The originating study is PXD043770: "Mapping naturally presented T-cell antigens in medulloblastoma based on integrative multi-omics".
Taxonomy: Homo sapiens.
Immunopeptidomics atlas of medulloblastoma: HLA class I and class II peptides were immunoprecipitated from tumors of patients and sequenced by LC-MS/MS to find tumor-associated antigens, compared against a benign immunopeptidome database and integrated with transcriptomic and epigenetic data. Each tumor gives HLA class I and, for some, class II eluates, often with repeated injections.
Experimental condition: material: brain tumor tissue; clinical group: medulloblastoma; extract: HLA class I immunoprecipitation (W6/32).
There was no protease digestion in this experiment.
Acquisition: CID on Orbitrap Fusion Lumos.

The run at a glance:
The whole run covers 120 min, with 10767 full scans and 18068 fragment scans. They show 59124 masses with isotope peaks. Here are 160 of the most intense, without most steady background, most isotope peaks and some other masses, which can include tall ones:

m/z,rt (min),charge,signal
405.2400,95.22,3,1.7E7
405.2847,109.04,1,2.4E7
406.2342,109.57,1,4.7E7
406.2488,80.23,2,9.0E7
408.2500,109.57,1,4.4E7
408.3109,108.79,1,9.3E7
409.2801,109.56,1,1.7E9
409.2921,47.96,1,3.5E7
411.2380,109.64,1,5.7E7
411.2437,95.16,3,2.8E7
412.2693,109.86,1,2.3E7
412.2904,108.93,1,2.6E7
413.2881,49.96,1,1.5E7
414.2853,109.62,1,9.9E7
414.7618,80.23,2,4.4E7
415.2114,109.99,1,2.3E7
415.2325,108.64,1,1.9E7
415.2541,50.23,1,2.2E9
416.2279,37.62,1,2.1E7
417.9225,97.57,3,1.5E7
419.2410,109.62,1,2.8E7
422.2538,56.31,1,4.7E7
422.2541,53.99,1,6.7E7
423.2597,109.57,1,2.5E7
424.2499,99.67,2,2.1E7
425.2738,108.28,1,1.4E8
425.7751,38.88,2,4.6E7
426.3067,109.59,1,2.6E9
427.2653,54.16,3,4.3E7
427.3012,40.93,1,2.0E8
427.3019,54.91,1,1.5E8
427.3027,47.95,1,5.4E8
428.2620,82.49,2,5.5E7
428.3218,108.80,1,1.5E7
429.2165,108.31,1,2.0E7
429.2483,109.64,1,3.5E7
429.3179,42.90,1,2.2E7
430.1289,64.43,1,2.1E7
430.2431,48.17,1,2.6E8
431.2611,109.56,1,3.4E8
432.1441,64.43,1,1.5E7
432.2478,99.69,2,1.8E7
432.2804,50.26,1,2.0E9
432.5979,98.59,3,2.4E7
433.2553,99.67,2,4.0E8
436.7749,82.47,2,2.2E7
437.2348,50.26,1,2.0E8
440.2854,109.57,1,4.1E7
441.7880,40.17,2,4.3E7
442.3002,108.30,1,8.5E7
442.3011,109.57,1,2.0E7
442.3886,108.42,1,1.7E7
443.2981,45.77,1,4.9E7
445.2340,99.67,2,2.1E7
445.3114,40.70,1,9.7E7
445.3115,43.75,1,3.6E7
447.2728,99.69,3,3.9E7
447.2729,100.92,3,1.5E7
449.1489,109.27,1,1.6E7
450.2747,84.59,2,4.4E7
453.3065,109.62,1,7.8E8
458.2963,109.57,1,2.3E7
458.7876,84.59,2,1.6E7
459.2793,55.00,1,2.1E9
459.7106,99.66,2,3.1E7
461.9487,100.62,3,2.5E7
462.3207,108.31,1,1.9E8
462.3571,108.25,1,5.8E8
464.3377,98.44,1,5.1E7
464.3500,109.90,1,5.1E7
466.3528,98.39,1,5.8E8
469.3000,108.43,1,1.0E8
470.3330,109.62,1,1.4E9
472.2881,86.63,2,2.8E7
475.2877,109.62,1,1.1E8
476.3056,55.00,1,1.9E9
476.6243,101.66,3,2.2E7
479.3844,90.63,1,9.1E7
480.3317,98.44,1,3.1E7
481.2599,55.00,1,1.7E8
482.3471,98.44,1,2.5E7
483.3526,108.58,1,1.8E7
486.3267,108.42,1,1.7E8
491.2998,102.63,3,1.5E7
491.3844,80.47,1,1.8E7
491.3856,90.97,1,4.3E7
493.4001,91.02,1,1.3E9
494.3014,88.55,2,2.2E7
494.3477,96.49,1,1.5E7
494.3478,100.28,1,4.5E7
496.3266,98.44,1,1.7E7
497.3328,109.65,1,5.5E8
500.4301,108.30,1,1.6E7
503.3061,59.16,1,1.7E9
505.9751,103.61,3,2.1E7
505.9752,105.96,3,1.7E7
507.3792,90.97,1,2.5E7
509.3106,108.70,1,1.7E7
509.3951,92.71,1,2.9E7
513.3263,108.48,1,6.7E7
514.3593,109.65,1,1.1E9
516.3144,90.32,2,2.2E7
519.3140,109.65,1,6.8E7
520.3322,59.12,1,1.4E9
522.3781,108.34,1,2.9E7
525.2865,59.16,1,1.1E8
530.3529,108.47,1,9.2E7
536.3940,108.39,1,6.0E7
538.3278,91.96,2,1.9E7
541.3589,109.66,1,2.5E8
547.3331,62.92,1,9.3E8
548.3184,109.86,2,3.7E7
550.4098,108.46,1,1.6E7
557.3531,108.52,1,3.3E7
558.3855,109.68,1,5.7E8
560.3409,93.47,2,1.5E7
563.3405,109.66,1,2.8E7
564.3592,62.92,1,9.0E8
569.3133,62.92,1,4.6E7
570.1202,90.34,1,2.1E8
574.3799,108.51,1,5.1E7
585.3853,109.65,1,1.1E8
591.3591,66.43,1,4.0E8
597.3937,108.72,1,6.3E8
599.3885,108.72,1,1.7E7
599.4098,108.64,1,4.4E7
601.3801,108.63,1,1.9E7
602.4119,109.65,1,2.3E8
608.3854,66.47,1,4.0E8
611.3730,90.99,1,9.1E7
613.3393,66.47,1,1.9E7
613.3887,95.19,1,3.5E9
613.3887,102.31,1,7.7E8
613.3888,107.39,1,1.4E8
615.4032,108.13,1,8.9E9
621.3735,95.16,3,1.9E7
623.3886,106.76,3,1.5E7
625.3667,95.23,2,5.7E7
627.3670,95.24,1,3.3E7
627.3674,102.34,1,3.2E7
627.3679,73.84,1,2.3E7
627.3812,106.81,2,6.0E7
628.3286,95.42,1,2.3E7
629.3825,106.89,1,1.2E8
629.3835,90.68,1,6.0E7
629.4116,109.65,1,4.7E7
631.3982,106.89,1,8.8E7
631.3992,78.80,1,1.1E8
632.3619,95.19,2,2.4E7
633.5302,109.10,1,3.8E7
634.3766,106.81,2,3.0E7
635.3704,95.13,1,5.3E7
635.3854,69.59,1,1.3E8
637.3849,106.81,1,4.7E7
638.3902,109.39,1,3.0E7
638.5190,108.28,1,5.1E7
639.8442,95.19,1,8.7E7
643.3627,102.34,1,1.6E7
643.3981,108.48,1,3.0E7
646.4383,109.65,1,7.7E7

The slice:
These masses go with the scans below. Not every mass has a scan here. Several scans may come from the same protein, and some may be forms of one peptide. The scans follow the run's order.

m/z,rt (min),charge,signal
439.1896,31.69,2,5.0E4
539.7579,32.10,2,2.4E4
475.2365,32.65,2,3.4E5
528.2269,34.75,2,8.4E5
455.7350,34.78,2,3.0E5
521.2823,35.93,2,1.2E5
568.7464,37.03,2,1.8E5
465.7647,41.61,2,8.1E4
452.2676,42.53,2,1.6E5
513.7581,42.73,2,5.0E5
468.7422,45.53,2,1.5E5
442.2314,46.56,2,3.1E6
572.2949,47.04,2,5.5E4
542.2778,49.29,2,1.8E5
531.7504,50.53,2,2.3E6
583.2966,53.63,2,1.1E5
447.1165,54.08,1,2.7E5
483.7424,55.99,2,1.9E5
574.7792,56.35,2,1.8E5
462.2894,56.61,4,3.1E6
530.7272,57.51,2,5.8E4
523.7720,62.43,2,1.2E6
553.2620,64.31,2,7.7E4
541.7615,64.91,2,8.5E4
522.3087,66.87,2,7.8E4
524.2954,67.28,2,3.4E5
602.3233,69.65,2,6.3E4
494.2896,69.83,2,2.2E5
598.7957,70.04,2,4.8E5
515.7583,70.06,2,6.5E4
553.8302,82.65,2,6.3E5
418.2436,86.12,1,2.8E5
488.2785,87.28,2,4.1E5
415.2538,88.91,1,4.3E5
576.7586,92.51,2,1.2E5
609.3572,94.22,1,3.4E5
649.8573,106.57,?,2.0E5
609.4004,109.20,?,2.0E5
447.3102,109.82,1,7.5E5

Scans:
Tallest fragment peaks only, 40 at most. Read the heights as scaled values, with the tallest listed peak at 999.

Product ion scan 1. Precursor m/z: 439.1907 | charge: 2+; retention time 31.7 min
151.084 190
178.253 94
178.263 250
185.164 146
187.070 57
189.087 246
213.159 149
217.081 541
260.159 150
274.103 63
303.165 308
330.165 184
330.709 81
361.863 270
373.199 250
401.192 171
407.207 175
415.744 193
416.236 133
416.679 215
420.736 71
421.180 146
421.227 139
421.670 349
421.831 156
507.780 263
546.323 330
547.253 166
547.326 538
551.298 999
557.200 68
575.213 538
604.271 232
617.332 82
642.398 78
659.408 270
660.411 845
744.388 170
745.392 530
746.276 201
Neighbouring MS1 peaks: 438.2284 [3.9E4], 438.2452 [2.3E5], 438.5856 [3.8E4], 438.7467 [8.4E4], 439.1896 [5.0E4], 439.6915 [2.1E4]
Proposed sequence: GESGPM(ox)GNI
Est. probability: 0.85
Close rivals: anything else (confidence 0.15)
Peak annotations: b2 187.07, b3 274.10, y3 303.17, y5 547.25, b6-H2O 557.20, b6 575.21, y6 604.27, b8 746.28
Likely also present: SEIGTKQI [z=2] - b2 217.08, y2 260.16, b3 330.17, y5 546.32, y6 659.41, b7 744.39

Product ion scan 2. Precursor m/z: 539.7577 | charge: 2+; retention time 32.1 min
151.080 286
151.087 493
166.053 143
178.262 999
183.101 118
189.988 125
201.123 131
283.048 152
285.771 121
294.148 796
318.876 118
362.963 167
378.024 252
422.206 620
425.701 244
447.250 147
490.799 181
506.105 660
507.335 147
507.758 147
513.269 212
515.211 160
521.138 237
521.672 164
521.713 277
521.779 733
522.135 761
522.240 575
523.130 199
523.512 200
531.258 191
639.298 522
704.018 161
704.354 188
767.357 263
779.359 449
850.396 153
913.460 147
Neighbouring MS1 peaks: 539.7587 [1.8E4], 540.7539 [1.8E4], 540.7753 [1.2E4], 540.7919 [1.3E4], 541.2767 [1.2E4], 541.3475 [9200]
Proposed sequence: EVADELQKM(ox)
Est. probability: 0.99
Peak annotations: y1 166.05, a2 201.12, y2 294.15, y3 422.21, y7^2+ 425.70, parent-CH4SO^2+ 507.76, b6-H2O 639.30, b7-H2O 767.36, y6 779.36, y7 850.40, b8 913.46

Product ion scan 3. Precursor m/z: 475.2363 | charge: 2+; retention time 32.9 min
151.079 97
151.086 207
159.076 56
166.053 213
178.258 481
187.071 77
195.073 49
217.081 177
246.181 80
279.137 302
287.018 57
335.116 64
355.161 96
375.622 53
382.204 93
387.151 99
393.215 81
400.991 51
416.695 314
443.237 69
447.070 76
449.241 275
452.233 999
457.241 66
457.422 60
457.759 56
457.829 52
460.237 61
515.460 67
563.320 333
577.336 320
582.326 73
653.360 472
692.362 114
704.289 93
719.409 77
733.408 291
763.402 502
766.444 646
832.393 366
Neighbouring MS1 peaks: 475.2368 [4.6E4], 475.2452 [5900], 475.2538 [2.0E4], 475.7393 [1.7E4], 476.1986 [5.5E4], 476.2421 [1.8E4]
Proposed sequence: GEAEGLM(ox)KV
Est. probability: 0.99
Peak annotations: a2 159.08, b2 187.07, y2 246.18, y7^2+ 382.20, b4 387.15, y3 393.22, b8^2+ 416.70, parent-CH4SO^2+ 443.24, y5 563.32, y6 692.36, b7 704.29, y7 763.40, b8 832.39

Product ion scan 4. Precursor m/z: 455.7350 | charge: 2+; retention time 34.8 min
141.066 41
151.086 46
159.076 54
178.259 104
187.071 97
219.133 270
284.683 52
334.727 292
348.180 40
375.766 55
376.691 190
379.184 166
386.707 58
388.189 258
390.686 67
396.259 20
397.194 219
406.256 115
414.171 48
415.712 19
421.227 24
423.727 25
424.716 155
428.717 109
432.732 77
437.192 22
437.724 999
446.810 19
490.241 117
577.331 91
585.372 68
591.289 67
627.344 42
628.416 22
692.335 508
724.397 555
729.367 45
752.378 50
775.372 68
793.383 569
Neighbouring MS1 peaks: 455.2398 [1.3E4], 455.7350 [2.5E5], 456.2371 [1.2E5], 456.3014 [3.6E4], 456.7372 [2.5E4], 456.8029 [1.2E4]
Proposed sequence: GEFRTTTV
Est. probability: 0.99
Peak annotations: a2 159.08, b2 187.07, y2 219.13, b7-H2O^2+ 388.19, b7^2+ 397.19, y4 421.23, b4 490.24, y5 577.33, b5 591.29, b6 692.34, y6 724.40, b7-H2O 775.37, b7 793.38

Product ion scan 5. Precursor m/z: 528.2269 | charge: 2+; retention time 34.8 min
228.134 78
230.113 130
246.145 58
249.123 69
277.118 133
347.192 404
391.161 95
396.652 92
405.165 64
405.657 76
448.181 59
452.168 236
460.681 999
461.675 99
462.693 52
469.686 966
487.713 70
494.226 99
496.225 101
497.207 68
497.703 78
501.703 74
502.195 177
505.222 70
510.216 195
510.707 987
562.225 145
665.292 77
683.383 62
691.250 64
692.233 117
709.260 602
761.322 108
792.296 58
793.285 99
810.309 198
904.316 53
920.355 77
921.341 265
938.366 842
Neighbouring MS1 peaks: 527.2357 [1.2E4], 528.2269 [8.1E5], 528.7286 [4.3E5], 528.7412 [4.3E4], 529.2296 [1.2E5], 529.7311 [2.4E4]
Proposed sequence: FENGNM(ox)TQV
Est. probability: 0.99
Peak annotations: y2-H2O 228.13, int. TQ 230.11, y2 246.15, a2 249.12, b2 277.12, y3 347.19, b3 391.16, b4 448.18, y4 494.23, parent-CH4SO^2+ 496.23, b5 562.23, y6 665.29, b6-H2O 691.25, b6-NH3 692.23, b6 709.26, y7-H2O 761.32, b7-H2O 792.30, b7-NH3 793.29, b7 810.31, b8-H2O 920.36, b8-NH3 921.34, b8 938.37

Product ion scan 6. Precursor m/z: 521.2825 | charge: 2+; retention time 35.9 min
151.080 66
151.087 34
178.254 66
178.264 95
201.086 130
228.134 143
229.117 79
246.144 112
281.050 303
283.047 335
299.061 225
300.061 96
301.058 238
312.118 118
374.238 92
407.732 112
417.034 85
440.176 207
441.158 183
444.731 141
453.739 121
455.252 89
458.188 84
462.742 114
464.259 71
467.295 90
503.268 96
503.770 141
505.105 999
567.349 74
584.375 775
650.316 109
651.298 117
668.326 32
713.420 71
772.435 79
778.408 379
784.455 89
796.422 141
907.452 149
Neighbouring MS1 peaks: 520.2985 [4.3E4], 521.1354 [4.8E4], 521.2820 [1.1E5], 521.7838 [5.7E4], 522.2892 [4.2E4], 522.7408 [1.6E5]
Proposed sequence: QEAEPLKQV
Est. probability: 0.98
Peak annotations: int. EA 201.09, y2-H2O 228.13, y2-NH3 229.12, y2 246.14, b3-NH3 312.12, y3 374.24, b4-H2O 440.18, b4-NH3 441.16, b8-H2O^2+ 453.74, b4 458.19, b8^2+ 462.74, int. PLKQ 467.30, y5-NH3 567.35, y5 584.38, b6-H2O 650.32, b6-NH3 651.30, b6 668.33, y6 713.42, b7-H2O 778.41, y7 784.46, b7 796.42, b8-NH3 907.45

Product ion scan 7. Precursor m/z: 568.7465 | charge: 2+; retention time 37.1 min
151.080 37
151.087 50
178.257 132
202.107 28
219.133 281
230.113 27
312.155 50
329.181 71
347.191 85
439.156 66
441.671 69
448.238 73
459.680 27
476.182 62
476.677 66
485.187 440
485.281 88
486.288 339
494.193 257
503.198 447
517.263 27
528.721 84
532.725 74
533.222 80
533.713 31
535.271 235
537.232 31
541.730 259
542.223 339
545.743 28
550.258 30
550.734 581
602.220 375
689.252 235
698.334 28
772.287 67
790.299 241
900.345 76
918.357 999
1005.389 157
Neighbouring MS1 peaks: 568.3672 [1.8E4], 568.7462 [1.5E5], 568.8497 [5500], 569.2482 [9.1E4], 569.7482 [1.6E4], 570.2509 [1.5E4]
Proposed sequence: GHDEYSTQSL
Est. probability: 0.99
Peak annotations: y2 219.13, int. TQ 230.11, y3-H2O 329.18, y3 347.19, b4 439.16, y4 448.24, b8^2+ 459.68, b9-H2O^2+ 494.19, b9^2+ 503.20, y5-H2O 517.26, y5 535.27, b5 602.22, b6 689.25, y6 698.33, b7-H2O 772.29, b7 790.30, b8-H2O 900.35, b8 918.36, b9 1005.39

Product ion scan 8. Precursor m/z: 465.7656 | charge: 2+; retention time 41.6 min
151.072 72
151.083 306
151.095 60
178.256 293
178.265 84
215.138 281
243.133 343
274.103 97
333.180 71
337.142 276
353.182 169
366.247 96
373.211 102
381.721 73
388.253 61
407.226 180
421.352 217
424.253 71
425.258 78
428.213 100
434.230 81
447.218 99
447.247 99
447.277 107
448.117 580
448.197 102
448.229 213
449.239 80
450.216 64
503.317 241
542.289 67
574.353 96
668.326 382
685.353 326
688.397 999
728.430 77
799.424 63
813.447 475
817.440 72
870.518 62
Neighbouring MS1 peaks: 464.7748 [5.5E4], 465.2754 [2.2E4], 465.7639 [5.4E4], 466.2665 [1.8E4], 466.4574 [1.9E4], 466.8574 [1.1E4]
Proposed sequence: LENAGSLKV
Est. probability: 0.98
Peak annotations: a2 215.14, b2 243.13, b8^2+ 407.23, b4 428.21, y5 503.32, y6 574.35, b7-NH3 668.33, b7 685.35, y7 688.40, y8-H2O 799.42, b8 813.45, y8 817.44

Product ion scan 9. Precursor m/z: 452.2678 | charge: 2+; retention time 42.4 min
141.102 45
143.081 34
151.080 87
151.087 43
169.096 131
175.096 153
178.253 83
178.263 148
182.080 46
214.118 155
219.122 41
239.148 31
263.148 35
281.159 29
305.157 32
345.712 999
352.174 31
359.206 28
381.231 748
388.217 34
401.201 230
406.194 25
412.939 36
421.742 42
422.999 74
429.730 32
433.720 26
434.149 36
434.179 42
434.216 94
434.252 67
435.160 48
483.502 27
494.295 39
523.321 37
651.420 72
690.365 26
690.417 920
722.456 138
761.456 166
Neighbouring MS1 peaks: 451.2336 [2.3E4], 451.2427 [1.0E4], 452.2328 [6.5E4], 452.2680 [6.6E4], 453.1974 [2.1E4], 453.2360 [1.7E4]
Proposed sequence: AAAPVIKAY
Est. probability: 0.99
Peak annotations: int. AP-CO 141.10, b2 143.08, int. AP 169.10, y1 182.08, b3 214.12, y6^2+ 345.71, y7^2+ 381.23, y4 494.30, b6 523.32, b7 651.42, y6 690.42, b8 722.46, y7 761.46

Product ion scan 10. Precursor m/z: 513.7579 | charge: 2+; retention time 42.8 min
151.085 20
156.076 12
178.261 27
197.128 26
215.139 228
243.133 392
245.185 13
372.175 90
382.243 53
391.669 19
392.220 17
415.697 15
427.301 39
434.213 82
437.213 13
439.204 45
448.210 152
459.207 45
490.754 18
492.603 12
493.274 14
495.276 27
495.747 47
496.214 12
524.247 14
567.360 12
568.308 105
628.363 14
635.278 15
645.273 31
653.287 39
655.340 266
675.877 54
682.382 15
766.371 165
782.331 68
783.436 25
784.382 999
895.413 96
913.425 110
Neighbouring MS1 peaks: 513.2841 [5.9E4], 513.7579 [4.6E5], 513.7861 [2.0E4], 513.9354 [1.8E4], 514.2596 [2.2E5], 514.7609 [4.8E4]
Proposed sequence: IEESGEHII
Est. probability: 0.99
Peak annotations: a2 215.14, b2 243.13, y2 245.19, b3 372.18, y3 382.24, b7^2+ 391.67, int. GEHI 437.21, b8-H2O^2+ 439.20, b8^2+ 448.21, b4 459.21, y4-H2O 493.27, y5 568.31, b6 645.27, y6 655.34, y7-H2O 766.37, b7 782.33, y7 784.38, b8 895.41, y8 913.43

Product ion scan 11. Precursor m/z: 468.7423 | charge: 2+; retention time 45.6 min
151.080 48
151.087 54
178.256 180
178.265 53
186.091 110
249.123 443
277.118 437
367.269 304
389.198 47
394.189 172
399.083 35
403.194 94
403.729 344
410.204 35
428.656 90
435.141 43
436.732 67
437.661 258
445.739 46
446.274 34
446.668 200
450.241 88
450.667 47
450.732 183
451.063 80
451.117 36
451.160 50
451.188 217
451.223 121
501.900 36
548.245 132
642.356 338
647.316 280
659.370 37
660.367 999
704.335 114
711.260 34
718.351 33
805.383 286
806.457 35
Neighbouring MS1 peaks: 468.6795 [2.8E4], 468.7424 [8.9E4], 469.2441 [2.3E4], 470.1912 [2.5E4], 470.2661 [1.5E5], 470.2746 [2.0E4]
Proposed sequence: FEDRVGTI
Est. probability: 0.90
Peak annotations: a2 249.12, b2 277.12, b7-H2O^2+ 394.19, b7^2+ 403.19, b4 548.25, y6-H2O 642.36, b5 647.32, y6 660.37, b6 704.34, b7 805.38

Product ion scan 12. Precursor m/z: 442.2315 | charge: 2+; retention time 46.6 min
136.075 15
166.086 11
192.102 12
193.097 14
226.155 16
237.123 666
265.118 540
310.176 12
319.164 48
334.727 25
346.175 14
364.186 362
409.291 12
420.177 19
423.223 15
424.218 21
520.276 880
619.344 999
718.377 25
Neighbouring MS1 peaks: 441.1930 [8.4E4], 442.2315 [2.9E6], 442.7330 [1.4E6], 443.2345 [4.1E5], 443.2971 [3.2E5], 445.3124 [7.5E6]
Proposed sequence: unknown

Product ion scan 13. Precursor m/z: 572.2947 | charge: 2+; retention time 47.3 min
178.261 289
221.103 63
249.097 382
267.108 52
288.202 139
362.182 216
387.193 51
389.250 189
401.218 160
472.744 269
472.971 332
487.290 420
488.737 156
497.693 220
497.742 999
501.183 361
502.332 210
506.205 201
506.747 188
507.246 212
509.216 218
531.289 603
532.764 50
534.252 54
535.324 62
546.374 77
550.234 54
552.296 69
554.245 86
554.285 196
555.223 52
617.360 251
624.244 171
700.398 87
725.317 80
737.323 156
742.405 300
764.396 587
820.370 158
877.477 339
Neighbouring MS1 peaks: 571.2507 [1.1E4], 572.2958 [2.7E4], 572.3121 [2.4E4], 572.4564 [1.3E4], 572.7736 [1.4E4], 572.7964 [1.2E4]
Proposed sequence: EHIM(ox)DLTRL
Est. probability: 0.99
Peak annotations: b2-H2O 249.10, b2 267.11, y2 288.20, b3-H2O 362.18, y3 389.25, b8-H2O^2+ 497.74, y4 502.33, b8^2+ 506.75, b8^2+ isotope 507.25, b4-H2O 509.22, y5 617.36, b5-H2O 624.24, y6-CH4SO 700.40, b6-H2O 737.32, y6 764.40, y7 877.48

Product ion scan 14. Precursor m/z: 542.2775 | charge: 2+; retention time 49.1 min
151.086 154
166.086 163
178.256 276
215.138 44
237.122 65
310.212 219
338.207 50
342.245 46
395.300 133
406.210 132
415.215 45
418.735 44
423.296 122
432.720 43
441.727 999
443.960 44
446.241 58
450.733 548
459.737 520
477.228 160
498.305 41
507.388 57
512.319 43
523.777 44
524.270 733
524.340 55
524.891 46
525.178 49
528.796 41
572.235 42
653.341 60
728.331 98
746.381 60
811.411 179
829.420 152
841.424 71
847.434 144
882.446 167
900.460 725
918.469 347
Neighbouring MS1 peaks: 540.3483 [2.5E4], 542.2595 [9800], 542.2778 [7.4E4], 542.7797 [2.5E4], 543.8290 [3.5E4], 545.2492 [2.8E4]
Proposed sequence: ELIRSM(ox)TAF
Est. probability: 0.99
Peak annotations: y1 166.09, a2 215.14, y2 237.12, b3-H2O 338.21, b7-H2O^2+ 415.22, b8-H2O^2+ 450.73, b8^2+ 459.74, b4 512.32, y5 572.24, y6 728.33, b6 746.38, b7-H2O 829.42, y7 841.42, b7 847.43, b8-H2O 900.46, b8 918.47

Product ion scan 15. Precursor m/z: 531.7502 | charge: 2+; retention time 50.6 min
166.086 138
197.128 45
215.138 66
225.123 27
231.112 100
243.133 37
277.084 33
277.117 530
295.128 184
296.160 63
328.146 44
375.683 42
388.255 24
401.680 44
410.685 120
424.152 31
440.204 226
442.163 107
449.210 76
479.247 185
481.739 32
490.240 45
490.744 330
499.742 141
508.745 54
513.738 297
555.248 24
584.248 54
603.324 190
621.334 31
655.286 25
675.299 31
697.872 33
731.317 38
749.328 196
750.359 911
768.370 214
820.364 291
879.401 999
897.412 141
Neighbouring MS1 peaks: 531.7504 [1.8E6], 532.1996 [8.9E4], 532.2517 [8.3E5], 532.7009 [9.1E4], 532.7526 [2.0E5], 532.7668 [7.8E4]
Proposed sequence: EIAGHIM(ox)EF
Est. probability: 0.99
Peak annotations: y1 166.09, a2 215.14, b2-H2O 225.12, b2 243.13, int. M(ox)E 277.08, y2-H2O 277.12, y2 295.13, b3-H2O 296.16, b7-H2O^2+ 375.68, y7-H2O^2+ 401.68, y7^2+ 410.69, y3-H2O 424.15, b8-H2O^2+ 440.20, y3 442.16, b8^2+ 449.21, b5-H2O 490.24, y4 555.25, b6-H2O 603.32, b6 621.33, y6-H2O 731.32, y6 749.33, b7-H2O 750.36, b7 768.37, y7 820.36, b8-H2O 879.40, b8 897.41

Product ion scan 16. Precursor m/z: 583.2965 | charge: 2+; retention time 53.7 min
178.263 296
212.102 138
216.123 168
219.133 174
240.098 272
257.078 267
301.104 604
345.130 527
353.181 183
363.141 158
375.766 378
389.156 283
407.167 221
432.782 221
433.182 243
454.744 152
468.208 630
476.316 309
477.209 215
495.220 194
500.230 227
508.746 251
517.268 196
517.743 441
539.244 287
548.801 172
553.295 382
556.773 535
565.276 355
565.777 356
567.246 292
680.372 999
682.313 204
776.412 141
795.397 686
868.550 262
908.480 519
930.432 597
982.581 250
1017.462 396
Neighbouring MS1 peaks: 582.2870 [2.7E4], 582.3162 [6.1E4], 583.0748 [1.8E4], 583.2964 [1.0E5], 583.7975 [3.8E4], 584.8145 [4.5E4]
Proposed sequence: QEIDGRFTSI
Est. probability: 0.99
Peak annotations: y2 219.13, b2-H2O 240.10, b3-H2O 353.18, y8^2+ 454.74, b4-H2O 468.21, b9-H2O^2+ 508.75, b9^2+ 517.74, y6 680.37, b6-NH3 682.31, y7 795.40, y8 908.48, b8-NH3 930.43, b9-NH3 1017.46

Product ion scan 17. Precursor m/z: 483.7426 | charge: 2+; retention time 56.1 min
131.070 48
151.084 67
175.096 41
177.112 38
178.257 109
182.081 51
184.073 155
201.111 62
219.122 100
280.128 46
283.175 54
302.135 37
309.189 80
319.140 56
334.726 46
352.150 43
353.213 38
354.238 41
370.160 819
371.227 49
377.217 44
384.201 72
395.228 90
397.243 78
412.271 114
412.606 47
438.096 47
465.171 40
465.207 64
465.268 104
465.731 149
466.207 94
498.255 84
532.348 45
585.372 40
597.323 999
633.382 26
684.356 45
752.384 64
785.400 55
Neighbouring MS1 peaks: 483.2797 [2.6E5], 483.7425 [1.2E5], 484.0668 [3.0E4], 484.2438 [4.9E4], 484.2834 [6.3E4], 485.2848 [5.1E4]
Proposed sequence: DVSPVVSTY
Est. probability: 0.99
Peak annotations: y1 182.08, b3 302.14, y3-H2O 352.15, y3 370.16, b5 498.26, b6 597.32, b7 684.36, y7 752.38, b8 785.40

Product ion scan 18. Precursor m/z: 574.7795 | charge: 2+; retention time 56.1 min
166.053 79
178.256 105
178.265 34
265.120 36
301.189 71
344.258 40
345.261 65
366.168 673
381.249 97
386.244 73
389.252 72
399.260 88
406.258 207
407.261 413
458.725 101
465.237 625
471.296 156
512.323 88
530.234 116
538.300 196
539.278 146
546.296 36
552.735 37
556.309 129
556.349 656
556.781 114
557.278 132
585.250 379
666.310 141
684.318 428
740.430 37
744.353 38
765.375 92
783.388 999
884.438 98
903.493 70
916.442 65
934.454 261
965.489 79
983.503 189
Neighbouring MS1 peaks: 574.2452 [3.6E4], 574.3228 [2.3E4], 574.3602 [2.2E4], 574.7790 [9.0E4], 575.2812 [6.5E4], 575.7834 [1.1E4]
Proposed sequence: DVPDGTVVTVM(ox)
Est. probability: 0.99
Peak annotations: y1 166.05, y2 265.12, y3 366.17, int. VVTV 399.26, y4 465.24, y5-H2O 546.30, b6 585.25, b7-H2O 666.31, b7 684.32, b8-H2O 765.38, b8 783.39, b9 884.44, y9-H2O 916.44, y9 934.45, b10-H2O 965.49, b10 983.50

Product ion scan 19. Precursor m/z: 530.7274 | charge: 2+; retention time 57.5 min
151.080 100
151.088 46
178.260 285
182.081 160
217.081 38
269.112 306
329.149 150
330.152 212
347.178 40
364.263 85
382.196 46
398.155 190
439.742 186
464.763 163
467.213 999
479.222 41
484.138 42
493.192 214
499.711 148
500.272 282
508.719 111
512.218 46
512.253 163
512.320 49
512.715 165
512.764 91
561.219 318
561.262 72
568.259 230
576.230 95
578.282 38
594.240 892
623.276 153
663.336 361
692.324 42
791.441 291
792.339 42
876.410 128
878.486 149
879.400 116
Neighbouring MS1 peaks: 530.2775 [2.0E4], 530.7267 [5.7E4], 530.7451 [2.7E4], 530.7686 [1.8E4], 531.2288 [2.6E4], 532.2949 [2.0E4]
Proposed sequence: DTFETPTSY
Est. probability: 0.99
Peak annotations: y1 182.08, b2 217.08, y2 269.11, y4 467.21, b4 493.19, y5 568.26, b5-H2O 576.23, b5 594.24, b7 792.34

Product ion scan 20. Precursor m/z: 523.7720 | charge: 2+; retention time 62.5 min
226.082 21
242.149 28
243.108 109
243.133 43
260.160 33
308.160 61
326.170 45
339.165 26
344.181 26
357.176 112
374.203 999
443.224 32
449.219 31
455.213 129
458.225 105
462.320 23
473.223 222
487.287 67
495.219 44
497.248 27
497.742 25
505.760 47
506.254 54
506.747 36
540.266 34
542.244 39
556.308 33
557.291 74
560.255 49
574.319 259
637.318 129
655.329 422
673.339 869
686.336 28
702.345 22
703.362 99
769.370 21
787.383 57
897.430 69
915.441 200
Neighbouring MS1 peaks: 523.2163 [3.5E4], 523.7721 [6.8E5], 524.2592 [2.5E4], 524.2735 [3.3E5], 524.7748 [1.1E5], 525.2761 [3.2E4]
Proposed sequence: ETIESINQL
Est. probability: 0.99
Peak annotations: y2-H2O 242.15, int. NQ 243.11, y2-NH3 243.13, y2 260.16, b3-H2O 326.17, b3 344.18, y3-NH3 357.18, y3 374.20, int. SINQ 443.22, b4-H2O 455.21, b4 473.22, y4 487.29, b5-H2O 542.24, y5-H2O 556.31, y5-NH3 557.29, b5 560.26, y5 574.32, b6-H2O 655.33, b6 673.34, y6-NH3 686.34, y6 703.36, b7-H2O 769.37, b7 787.38, b8-H2O 897.43, b8 915.44

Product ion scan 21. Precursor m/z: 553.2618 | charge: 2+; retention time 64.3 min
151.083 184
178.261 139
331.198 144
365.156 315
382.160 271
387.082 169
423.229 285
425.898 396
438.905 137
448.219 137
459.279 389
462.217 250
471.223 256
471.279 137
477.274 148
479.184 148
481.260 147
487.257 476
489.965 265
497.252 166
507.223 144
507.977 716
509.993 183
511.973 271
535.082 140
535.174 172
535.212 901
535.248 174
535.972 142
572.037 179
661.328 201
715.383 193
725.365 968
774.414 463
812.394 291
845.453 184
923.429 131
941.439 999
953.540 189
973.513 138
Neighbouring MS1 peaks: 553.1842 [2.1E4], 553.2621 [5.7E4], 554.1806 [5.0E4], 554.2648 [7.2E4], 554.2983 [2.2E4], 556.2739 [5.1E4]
Proposed sequence: no reliable match
Several fragments fit a peptide of similar m/z: REFEVIAQI [z=2] - y3 331.20, b5 661.33, b6 774.41, b7 845.45, b8 973.51

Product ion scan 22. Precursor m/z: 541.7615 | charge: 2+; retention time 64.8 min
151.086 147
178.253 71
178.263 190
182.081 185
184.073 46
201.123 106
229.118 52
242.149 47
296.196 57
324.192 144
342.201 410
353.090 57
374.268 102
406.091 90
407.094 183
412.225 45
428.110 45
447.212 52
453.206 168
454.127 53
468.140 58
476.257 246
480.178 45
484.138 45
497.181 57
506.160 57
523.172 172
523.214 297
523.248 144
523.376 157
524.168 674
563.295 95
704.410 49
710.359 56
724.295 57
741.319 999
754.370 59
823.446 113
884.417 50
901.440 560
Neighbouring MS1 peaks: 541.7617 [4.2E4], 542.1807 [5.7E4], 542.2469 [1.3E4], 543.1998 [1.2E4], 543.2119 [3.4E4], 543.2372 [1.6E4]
Proposed sequence: EVIPNSNFY
Est. probability: 0.99
Peak annotations: y1 182.08, a2 201.12, b2 229.12, b3-H2O 324.19, b3 342.20, y6-NH3 724.30, y6 741.32, b7 754.37, b8-NH3 884.42, b8 901.44

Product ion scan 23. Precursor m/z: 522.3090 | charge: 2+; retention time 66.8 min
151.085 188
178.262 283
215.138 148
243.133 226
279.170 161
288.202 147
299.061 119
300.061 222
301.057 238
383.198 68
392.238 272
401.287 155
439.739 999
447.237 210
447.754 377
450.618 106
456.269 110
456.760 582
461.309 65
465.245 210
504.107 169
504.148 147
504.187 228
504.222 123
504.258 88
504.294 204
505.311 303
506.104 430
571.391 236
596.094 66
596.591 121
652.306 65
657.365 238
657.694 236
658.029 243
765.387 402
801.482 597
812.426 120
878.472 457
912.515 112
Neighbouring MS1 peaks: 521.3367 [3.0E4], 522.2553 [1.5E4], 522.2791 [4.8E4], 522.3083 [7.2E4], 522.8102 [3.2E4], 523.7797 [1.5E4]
Proposed sequence: LETEGLLRI
Est. probability: 0.98
Peak annotations: a2 215.14, b2 243.13, y2 288.20, y7-H2O^2+ 392.24, y3 401.29, b8-H2O^2+ 447.75, b8^2+ 456.76, y5 571.39, y7 801.48, b8 912.52

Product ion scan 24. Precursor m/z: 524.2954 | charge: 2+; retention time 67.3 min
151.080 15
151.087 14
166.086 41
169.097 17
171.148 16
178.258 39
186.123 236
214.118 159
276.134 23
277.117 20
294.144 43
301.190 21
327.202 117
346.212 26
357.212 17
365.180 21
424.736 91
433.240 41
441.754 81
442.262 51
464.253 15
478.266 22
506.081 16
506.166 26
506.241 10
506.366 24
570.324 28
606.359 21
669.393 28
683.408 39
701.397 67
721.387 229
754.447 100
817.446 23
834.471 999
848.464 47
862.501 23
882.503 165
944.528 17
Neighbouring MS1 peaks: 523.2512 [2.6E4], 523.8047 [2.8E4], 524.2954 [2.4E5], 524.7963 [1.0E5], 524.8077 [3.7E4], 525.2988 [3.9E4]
Proposed sequence: NVIDKLAQF
Est. probability: 0.99
Peak annotations: y1 166.09, a2 186.12, b2 214.12, y2-H2O 276.13, y2-NH3 277.12, y2 294.14, b3 327.20, int. IDK 357.21, y3 365.18, b8-NH3^2+ 433.24, b8^2+ 441.75, y4 478.27, b5 570.32, y5 606.36, b6 683.41, y6 721.39, b7 754.45, y7-NH3 817.45, y7 834.47, b8 882.50

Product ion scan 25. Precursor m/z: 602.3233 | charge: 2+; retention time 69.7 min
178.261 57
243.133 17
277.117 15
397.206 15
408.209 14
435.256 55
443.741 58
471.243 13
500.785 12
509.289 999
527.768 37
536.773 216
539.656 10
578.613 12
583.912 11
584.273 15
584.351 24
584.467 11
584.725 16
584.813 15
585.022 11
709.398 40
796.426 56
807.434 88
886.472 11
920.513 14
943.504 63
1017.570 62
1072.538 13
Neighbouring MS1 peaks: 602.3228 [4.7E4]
Proposed sequence: GEPLGRVSFEL
Est. probability: 0.99
Peak annotations: y2-H2O 243.13, int. FE 277.12, b4 397.21, y3 408.21, y9^2+ 509.29, b10-H2O^2+ 527.77, b10^2+ 536.77, b7 709.40, b8 796.43, y7 807.43, y8 920.51, b9 943.50, y9 1017.57, b10 1072.54

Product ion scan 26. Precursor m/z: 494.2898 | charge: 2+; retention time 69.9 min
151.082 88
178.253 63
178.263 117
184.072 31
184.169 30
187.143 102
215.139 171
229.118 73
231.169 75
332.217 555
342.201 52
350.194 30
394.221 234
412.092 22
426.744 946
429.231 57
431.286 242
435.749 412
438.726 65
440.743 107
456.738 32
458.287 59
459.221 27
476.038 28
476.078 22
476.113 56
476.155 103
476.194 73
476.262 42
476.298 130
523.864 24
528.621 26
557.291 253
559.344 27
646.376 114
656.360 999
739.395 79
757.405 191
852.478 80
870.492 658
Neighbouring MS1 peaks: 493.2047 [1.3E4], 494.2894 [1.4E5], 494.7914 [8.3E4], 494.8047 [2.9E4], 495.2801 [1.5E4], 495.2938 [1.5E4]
Proposed sequence: VEISQVTIV
Est. probability: 0.99
Peak annotations: int. TI-CO 187.14, int. TI 215.14, b2 229.12, y2 231.17, y3 332.22, b3 342.20, b4 429.23, y4 431.29, b5 557.29, y5 559.34, y6 646.38, b6 656.36, b7-H2O 739.40, b7 757.41, b8-H2O 852.48, b8 870.49

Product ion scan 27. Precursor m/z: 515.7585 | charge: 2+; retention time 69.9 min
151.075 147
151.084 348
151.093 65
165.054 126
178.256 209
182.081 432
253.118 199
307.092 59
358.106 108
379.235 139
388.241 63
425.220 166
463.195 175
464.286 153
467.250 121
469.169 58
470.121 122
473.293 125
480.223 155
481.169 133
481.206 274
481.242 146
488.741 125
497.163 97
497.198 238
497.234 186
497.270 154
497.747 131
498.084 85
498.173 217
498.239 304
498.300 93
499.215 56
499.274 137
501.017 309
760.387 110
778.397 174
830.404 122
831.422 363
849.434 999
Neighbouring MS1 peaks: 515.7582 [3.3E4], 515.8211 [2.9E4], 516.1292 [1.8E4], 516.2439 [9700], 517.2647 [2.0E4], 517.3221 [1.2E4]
Proposed sequence: EVFSTTLAY
Est. probability: 0.90
Peak annotations: y1 182.08, y2 253.12, y4 467.25, b7-H2O 760.39, b7 778.40, b8-H2O 831.42, b8 849.43

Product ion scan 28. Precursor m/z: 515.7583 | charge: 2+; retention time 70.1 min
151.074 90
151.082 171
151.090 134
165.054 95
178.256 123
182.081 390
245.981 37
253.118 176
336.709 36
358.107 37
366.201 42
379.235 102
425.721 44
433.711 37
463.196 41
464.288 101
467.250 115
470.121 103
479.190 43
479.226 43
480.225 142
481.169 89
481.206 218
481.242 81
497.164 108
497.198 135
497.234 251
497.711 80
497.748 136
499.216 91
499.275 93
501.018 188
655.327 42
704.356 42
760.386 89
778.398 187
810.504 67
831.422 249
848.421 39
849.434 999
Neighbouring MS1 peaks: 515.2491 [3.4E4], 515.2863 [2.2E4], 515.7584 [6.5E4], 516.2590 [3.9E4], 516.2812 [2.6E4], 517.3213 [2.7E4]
The same precursor as scan 27 and at about the same time. Shared peaks include that scan's b7, b8, y1, y2 and y4.
Proposed sequence: EVFSTTLAY
Est. probability: 0.99
Peak annotations: y1 182.08, y2 253.12, y3 366.20, y4 467.25, y6 655.33, b7-H2O 760.39, b7 778.40, b8-H2O 831.42, b8 849.43

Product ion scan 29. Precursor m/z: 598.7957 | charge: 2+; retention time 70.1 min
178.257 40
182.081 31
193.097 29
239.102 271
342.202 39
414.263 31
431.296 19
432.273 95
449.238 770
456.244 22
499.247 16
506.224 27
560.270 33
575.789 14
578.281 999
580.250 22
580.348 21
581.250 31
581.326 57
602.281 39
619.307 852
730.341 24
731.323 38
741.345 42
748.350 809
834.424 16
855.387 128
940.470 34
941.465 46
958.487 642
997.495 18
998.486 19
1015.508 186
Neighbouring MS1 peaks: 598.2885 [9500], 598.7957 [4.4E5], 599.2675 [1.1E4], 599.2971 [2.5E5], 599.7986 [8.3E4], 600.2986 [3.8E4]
Proposed sequence: EVINYEPIGY
Est. probability: 0.99
Peak annotations: y1 182.08, y2 239.10, b3 342.20, y4 449.24, b4 456.24, y5-H2O 560.27, y5 578.28, b5-NH3 602.28, b5 619.31, b6-H2O 730.34, b6-NH3 731.32, y6 741.35, b6 748.35, y7 855.39, b8-H2O 940.47, b8-NH3 941.47, b8 958.49, b9-H2O 997.50, b9-NH3 998.49, b9 1015.51

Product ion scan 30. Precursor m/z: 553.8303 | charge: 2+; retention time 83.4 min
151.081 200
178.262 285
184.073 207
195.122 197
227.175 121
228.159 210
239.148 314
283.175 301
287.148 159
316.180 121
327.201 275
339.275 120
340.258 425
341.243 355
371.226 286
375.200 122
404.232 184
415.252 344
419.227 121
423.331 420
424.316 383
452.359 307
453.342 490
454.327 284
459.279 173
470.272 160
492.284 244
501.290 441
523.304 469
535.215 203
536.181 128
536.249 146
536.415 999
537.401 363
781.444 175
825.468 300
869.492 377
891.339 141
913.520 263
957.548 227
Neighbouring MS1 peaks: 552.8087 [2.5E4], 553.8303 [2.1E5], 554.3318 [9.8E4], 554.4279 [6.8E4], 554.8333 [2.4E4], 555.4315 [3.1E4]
Proposed sequence: LLLLM(ox)FEVL
Est. probability: 0.90
Peak annotations: b2 227.18, b3 340.26, b4 453.34, b8-H2O 957.55

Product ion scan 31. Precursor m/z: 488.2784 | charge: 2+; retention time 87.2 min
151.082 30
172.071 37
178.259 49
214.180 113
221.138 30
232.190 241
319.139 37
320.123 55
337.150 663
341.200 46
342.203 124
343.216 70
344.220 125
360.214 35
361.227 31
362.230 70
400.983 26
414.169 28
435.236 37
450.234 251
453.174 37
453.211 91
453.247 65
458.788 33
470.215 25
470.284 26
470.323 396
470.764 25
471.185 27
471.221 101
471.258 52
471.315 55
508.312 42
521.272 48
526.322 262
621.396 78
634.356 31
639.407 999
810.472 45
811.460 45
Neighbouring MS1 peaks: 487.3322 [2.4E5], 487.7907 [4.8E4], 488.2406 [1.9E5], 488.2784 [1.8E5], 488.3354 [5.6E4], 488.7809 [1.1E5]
Proposed sequence: EVILAIGNF
Est. probability: 0.99
Peak annotations: int. GN 172.07, y3-H2O 319.14, y3-NH3 320.12, y3 337.15, b3 342.20, y4 450.23, b5-H2O 508.31, y5 521.27, b5 526.32, b6-H2O 621.40, y6 634.36, b6 639.41, b8 810.47

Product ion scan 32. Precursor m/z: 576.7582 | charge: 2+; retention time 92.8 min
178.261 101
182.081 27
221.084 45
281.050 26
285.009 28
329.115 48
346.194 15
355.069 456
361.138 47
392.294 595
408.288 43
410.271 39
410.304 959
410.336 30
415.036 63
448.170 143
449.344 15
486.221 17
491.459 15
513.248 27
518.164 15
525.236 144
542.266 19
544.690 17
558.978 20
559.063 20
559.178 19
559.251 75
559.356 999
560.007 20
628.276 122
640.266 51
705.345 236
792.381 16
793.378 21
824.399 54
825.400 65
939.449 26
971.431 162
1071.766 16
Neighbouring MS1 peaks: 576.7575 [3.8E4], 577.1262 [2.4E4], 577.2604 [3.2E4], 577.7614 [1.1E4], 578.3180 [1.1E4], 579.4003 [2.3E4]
Proposed sequence: FAFFDPVM(ox)Y
Est. probability: 0.90
Peak annotations: y1 182.08, y2 329.12, b4 513.25, y4 525.24, b5 628.28, y5 640.27, b7 824.40, b8 971.43

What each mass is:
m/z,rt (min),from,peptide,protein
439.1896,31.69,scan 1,GESGPM(ox)GNI,EEF2
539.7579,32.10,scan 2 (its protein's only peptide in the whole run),EVADELQKM(ox),ARF4 (rests on one peptide)
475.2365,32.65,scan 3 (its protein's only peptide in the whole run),GEAEGLM(ox)KV,SLC38A10 (rests on one peptide)
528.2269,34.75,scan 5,FENGNM(ox)TQV,CNN3
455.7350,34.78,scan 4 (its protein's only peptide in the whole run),GEFRTTTV,EXOSC8 (rests on one peptide)
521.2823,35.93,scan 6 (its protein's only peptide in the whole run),QEAEPLKQV,CIZ1 (rests on one peptide)
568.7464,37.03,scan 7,GHDEYSTQSL,SPTBN1
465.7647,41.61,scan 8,LENAGSLKV,MYLK
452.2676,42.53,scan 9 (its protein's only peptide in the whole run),AAAPVIKAY,NAXD (rests on one peptide)
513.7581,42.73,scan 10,IEESGEHII,EEF2
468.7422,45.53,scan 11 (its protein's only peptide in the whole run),FEDRVGTI,TPD52L2 (rests on one peptide)
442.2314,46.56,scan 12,unknown,-
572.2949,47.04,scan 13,EHIM(ox)DLTRL,DYNC1H1
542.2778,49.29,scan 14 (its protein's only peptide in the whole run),ELIRSM(ox)TAF,CMSS1 (rests on one peptide)
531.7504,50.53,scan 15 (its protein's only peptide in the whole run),EIAGHIM(ox)EF,PUM1 (rests on one peptide)
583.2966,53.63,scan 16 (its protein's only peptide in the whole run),QEIDGRFTSI,ARHGAP35 (rests on one peptide)
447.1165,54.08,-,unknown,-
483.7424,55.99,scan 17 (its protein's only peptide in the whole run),DVSPVVSTY,MAP7D3 (rests on one peptide)
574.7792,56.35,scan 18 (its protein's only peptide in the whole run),DVPDGTVVTVM(ox),RUNX3 (rests on one peptide)
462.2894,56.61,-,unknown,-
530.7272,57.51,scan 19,DTFETPTSY,TRIO
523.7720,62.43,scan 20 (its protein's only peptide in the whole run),ETIESINQL,SMARCD2 (or a close relative) (rests on one peptide)
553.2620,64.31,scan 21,unknown,-
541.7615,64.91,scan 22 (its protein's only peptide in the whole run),EVIPNSNFY,SMC4 (rests on one peptide)
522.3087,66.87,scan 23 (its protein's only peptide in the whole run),LETEGLLRI,ARHGAP18 (rests on one peptide)
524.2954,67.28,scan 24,NVIDKLAQF,CHERP
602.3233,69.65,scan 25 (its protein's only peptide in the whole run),GEPLGRVSFEL,PPIA (rests on one peptide)
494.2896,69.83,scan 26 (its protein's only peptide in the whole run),VEISQVTIV,RPA2 (rests on one peptide)
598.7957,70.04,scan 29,EVINYEPIGY,MYLK
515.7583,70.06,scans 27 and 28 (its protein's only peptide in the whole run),EVFSTTLAY,MAP9 (rests on one peptide)
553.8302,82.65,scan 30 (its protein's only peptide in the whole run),LLLLM(ox)FEVL,TMEM185A (or a close relative) (rests on one peptide)
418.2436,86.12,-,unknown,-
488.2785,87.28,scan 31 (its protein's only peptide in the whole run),EVILAIGNF,DAAM2 (rests on one peptide)
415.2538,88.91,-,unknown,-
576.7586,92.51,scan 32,FAFFDPVM(ox)Y,UBR5
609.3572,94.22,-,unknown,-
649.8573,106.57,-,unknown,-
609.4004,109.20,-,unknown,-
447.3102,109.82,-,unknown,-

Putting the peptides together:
- Scans 1 and 10: 2 peptides of Elongation factor 2 (EEF2, P13639). These scans cover residues 195-203 and 538-546 of its 858 residues.
- Scans 8 and 29: 2 peptides of Myosin light chain kinase, smooth muscle (MYLK, Q15746). These scans cover residues 1612-1620 and 1631-1640 of its 1914 residues.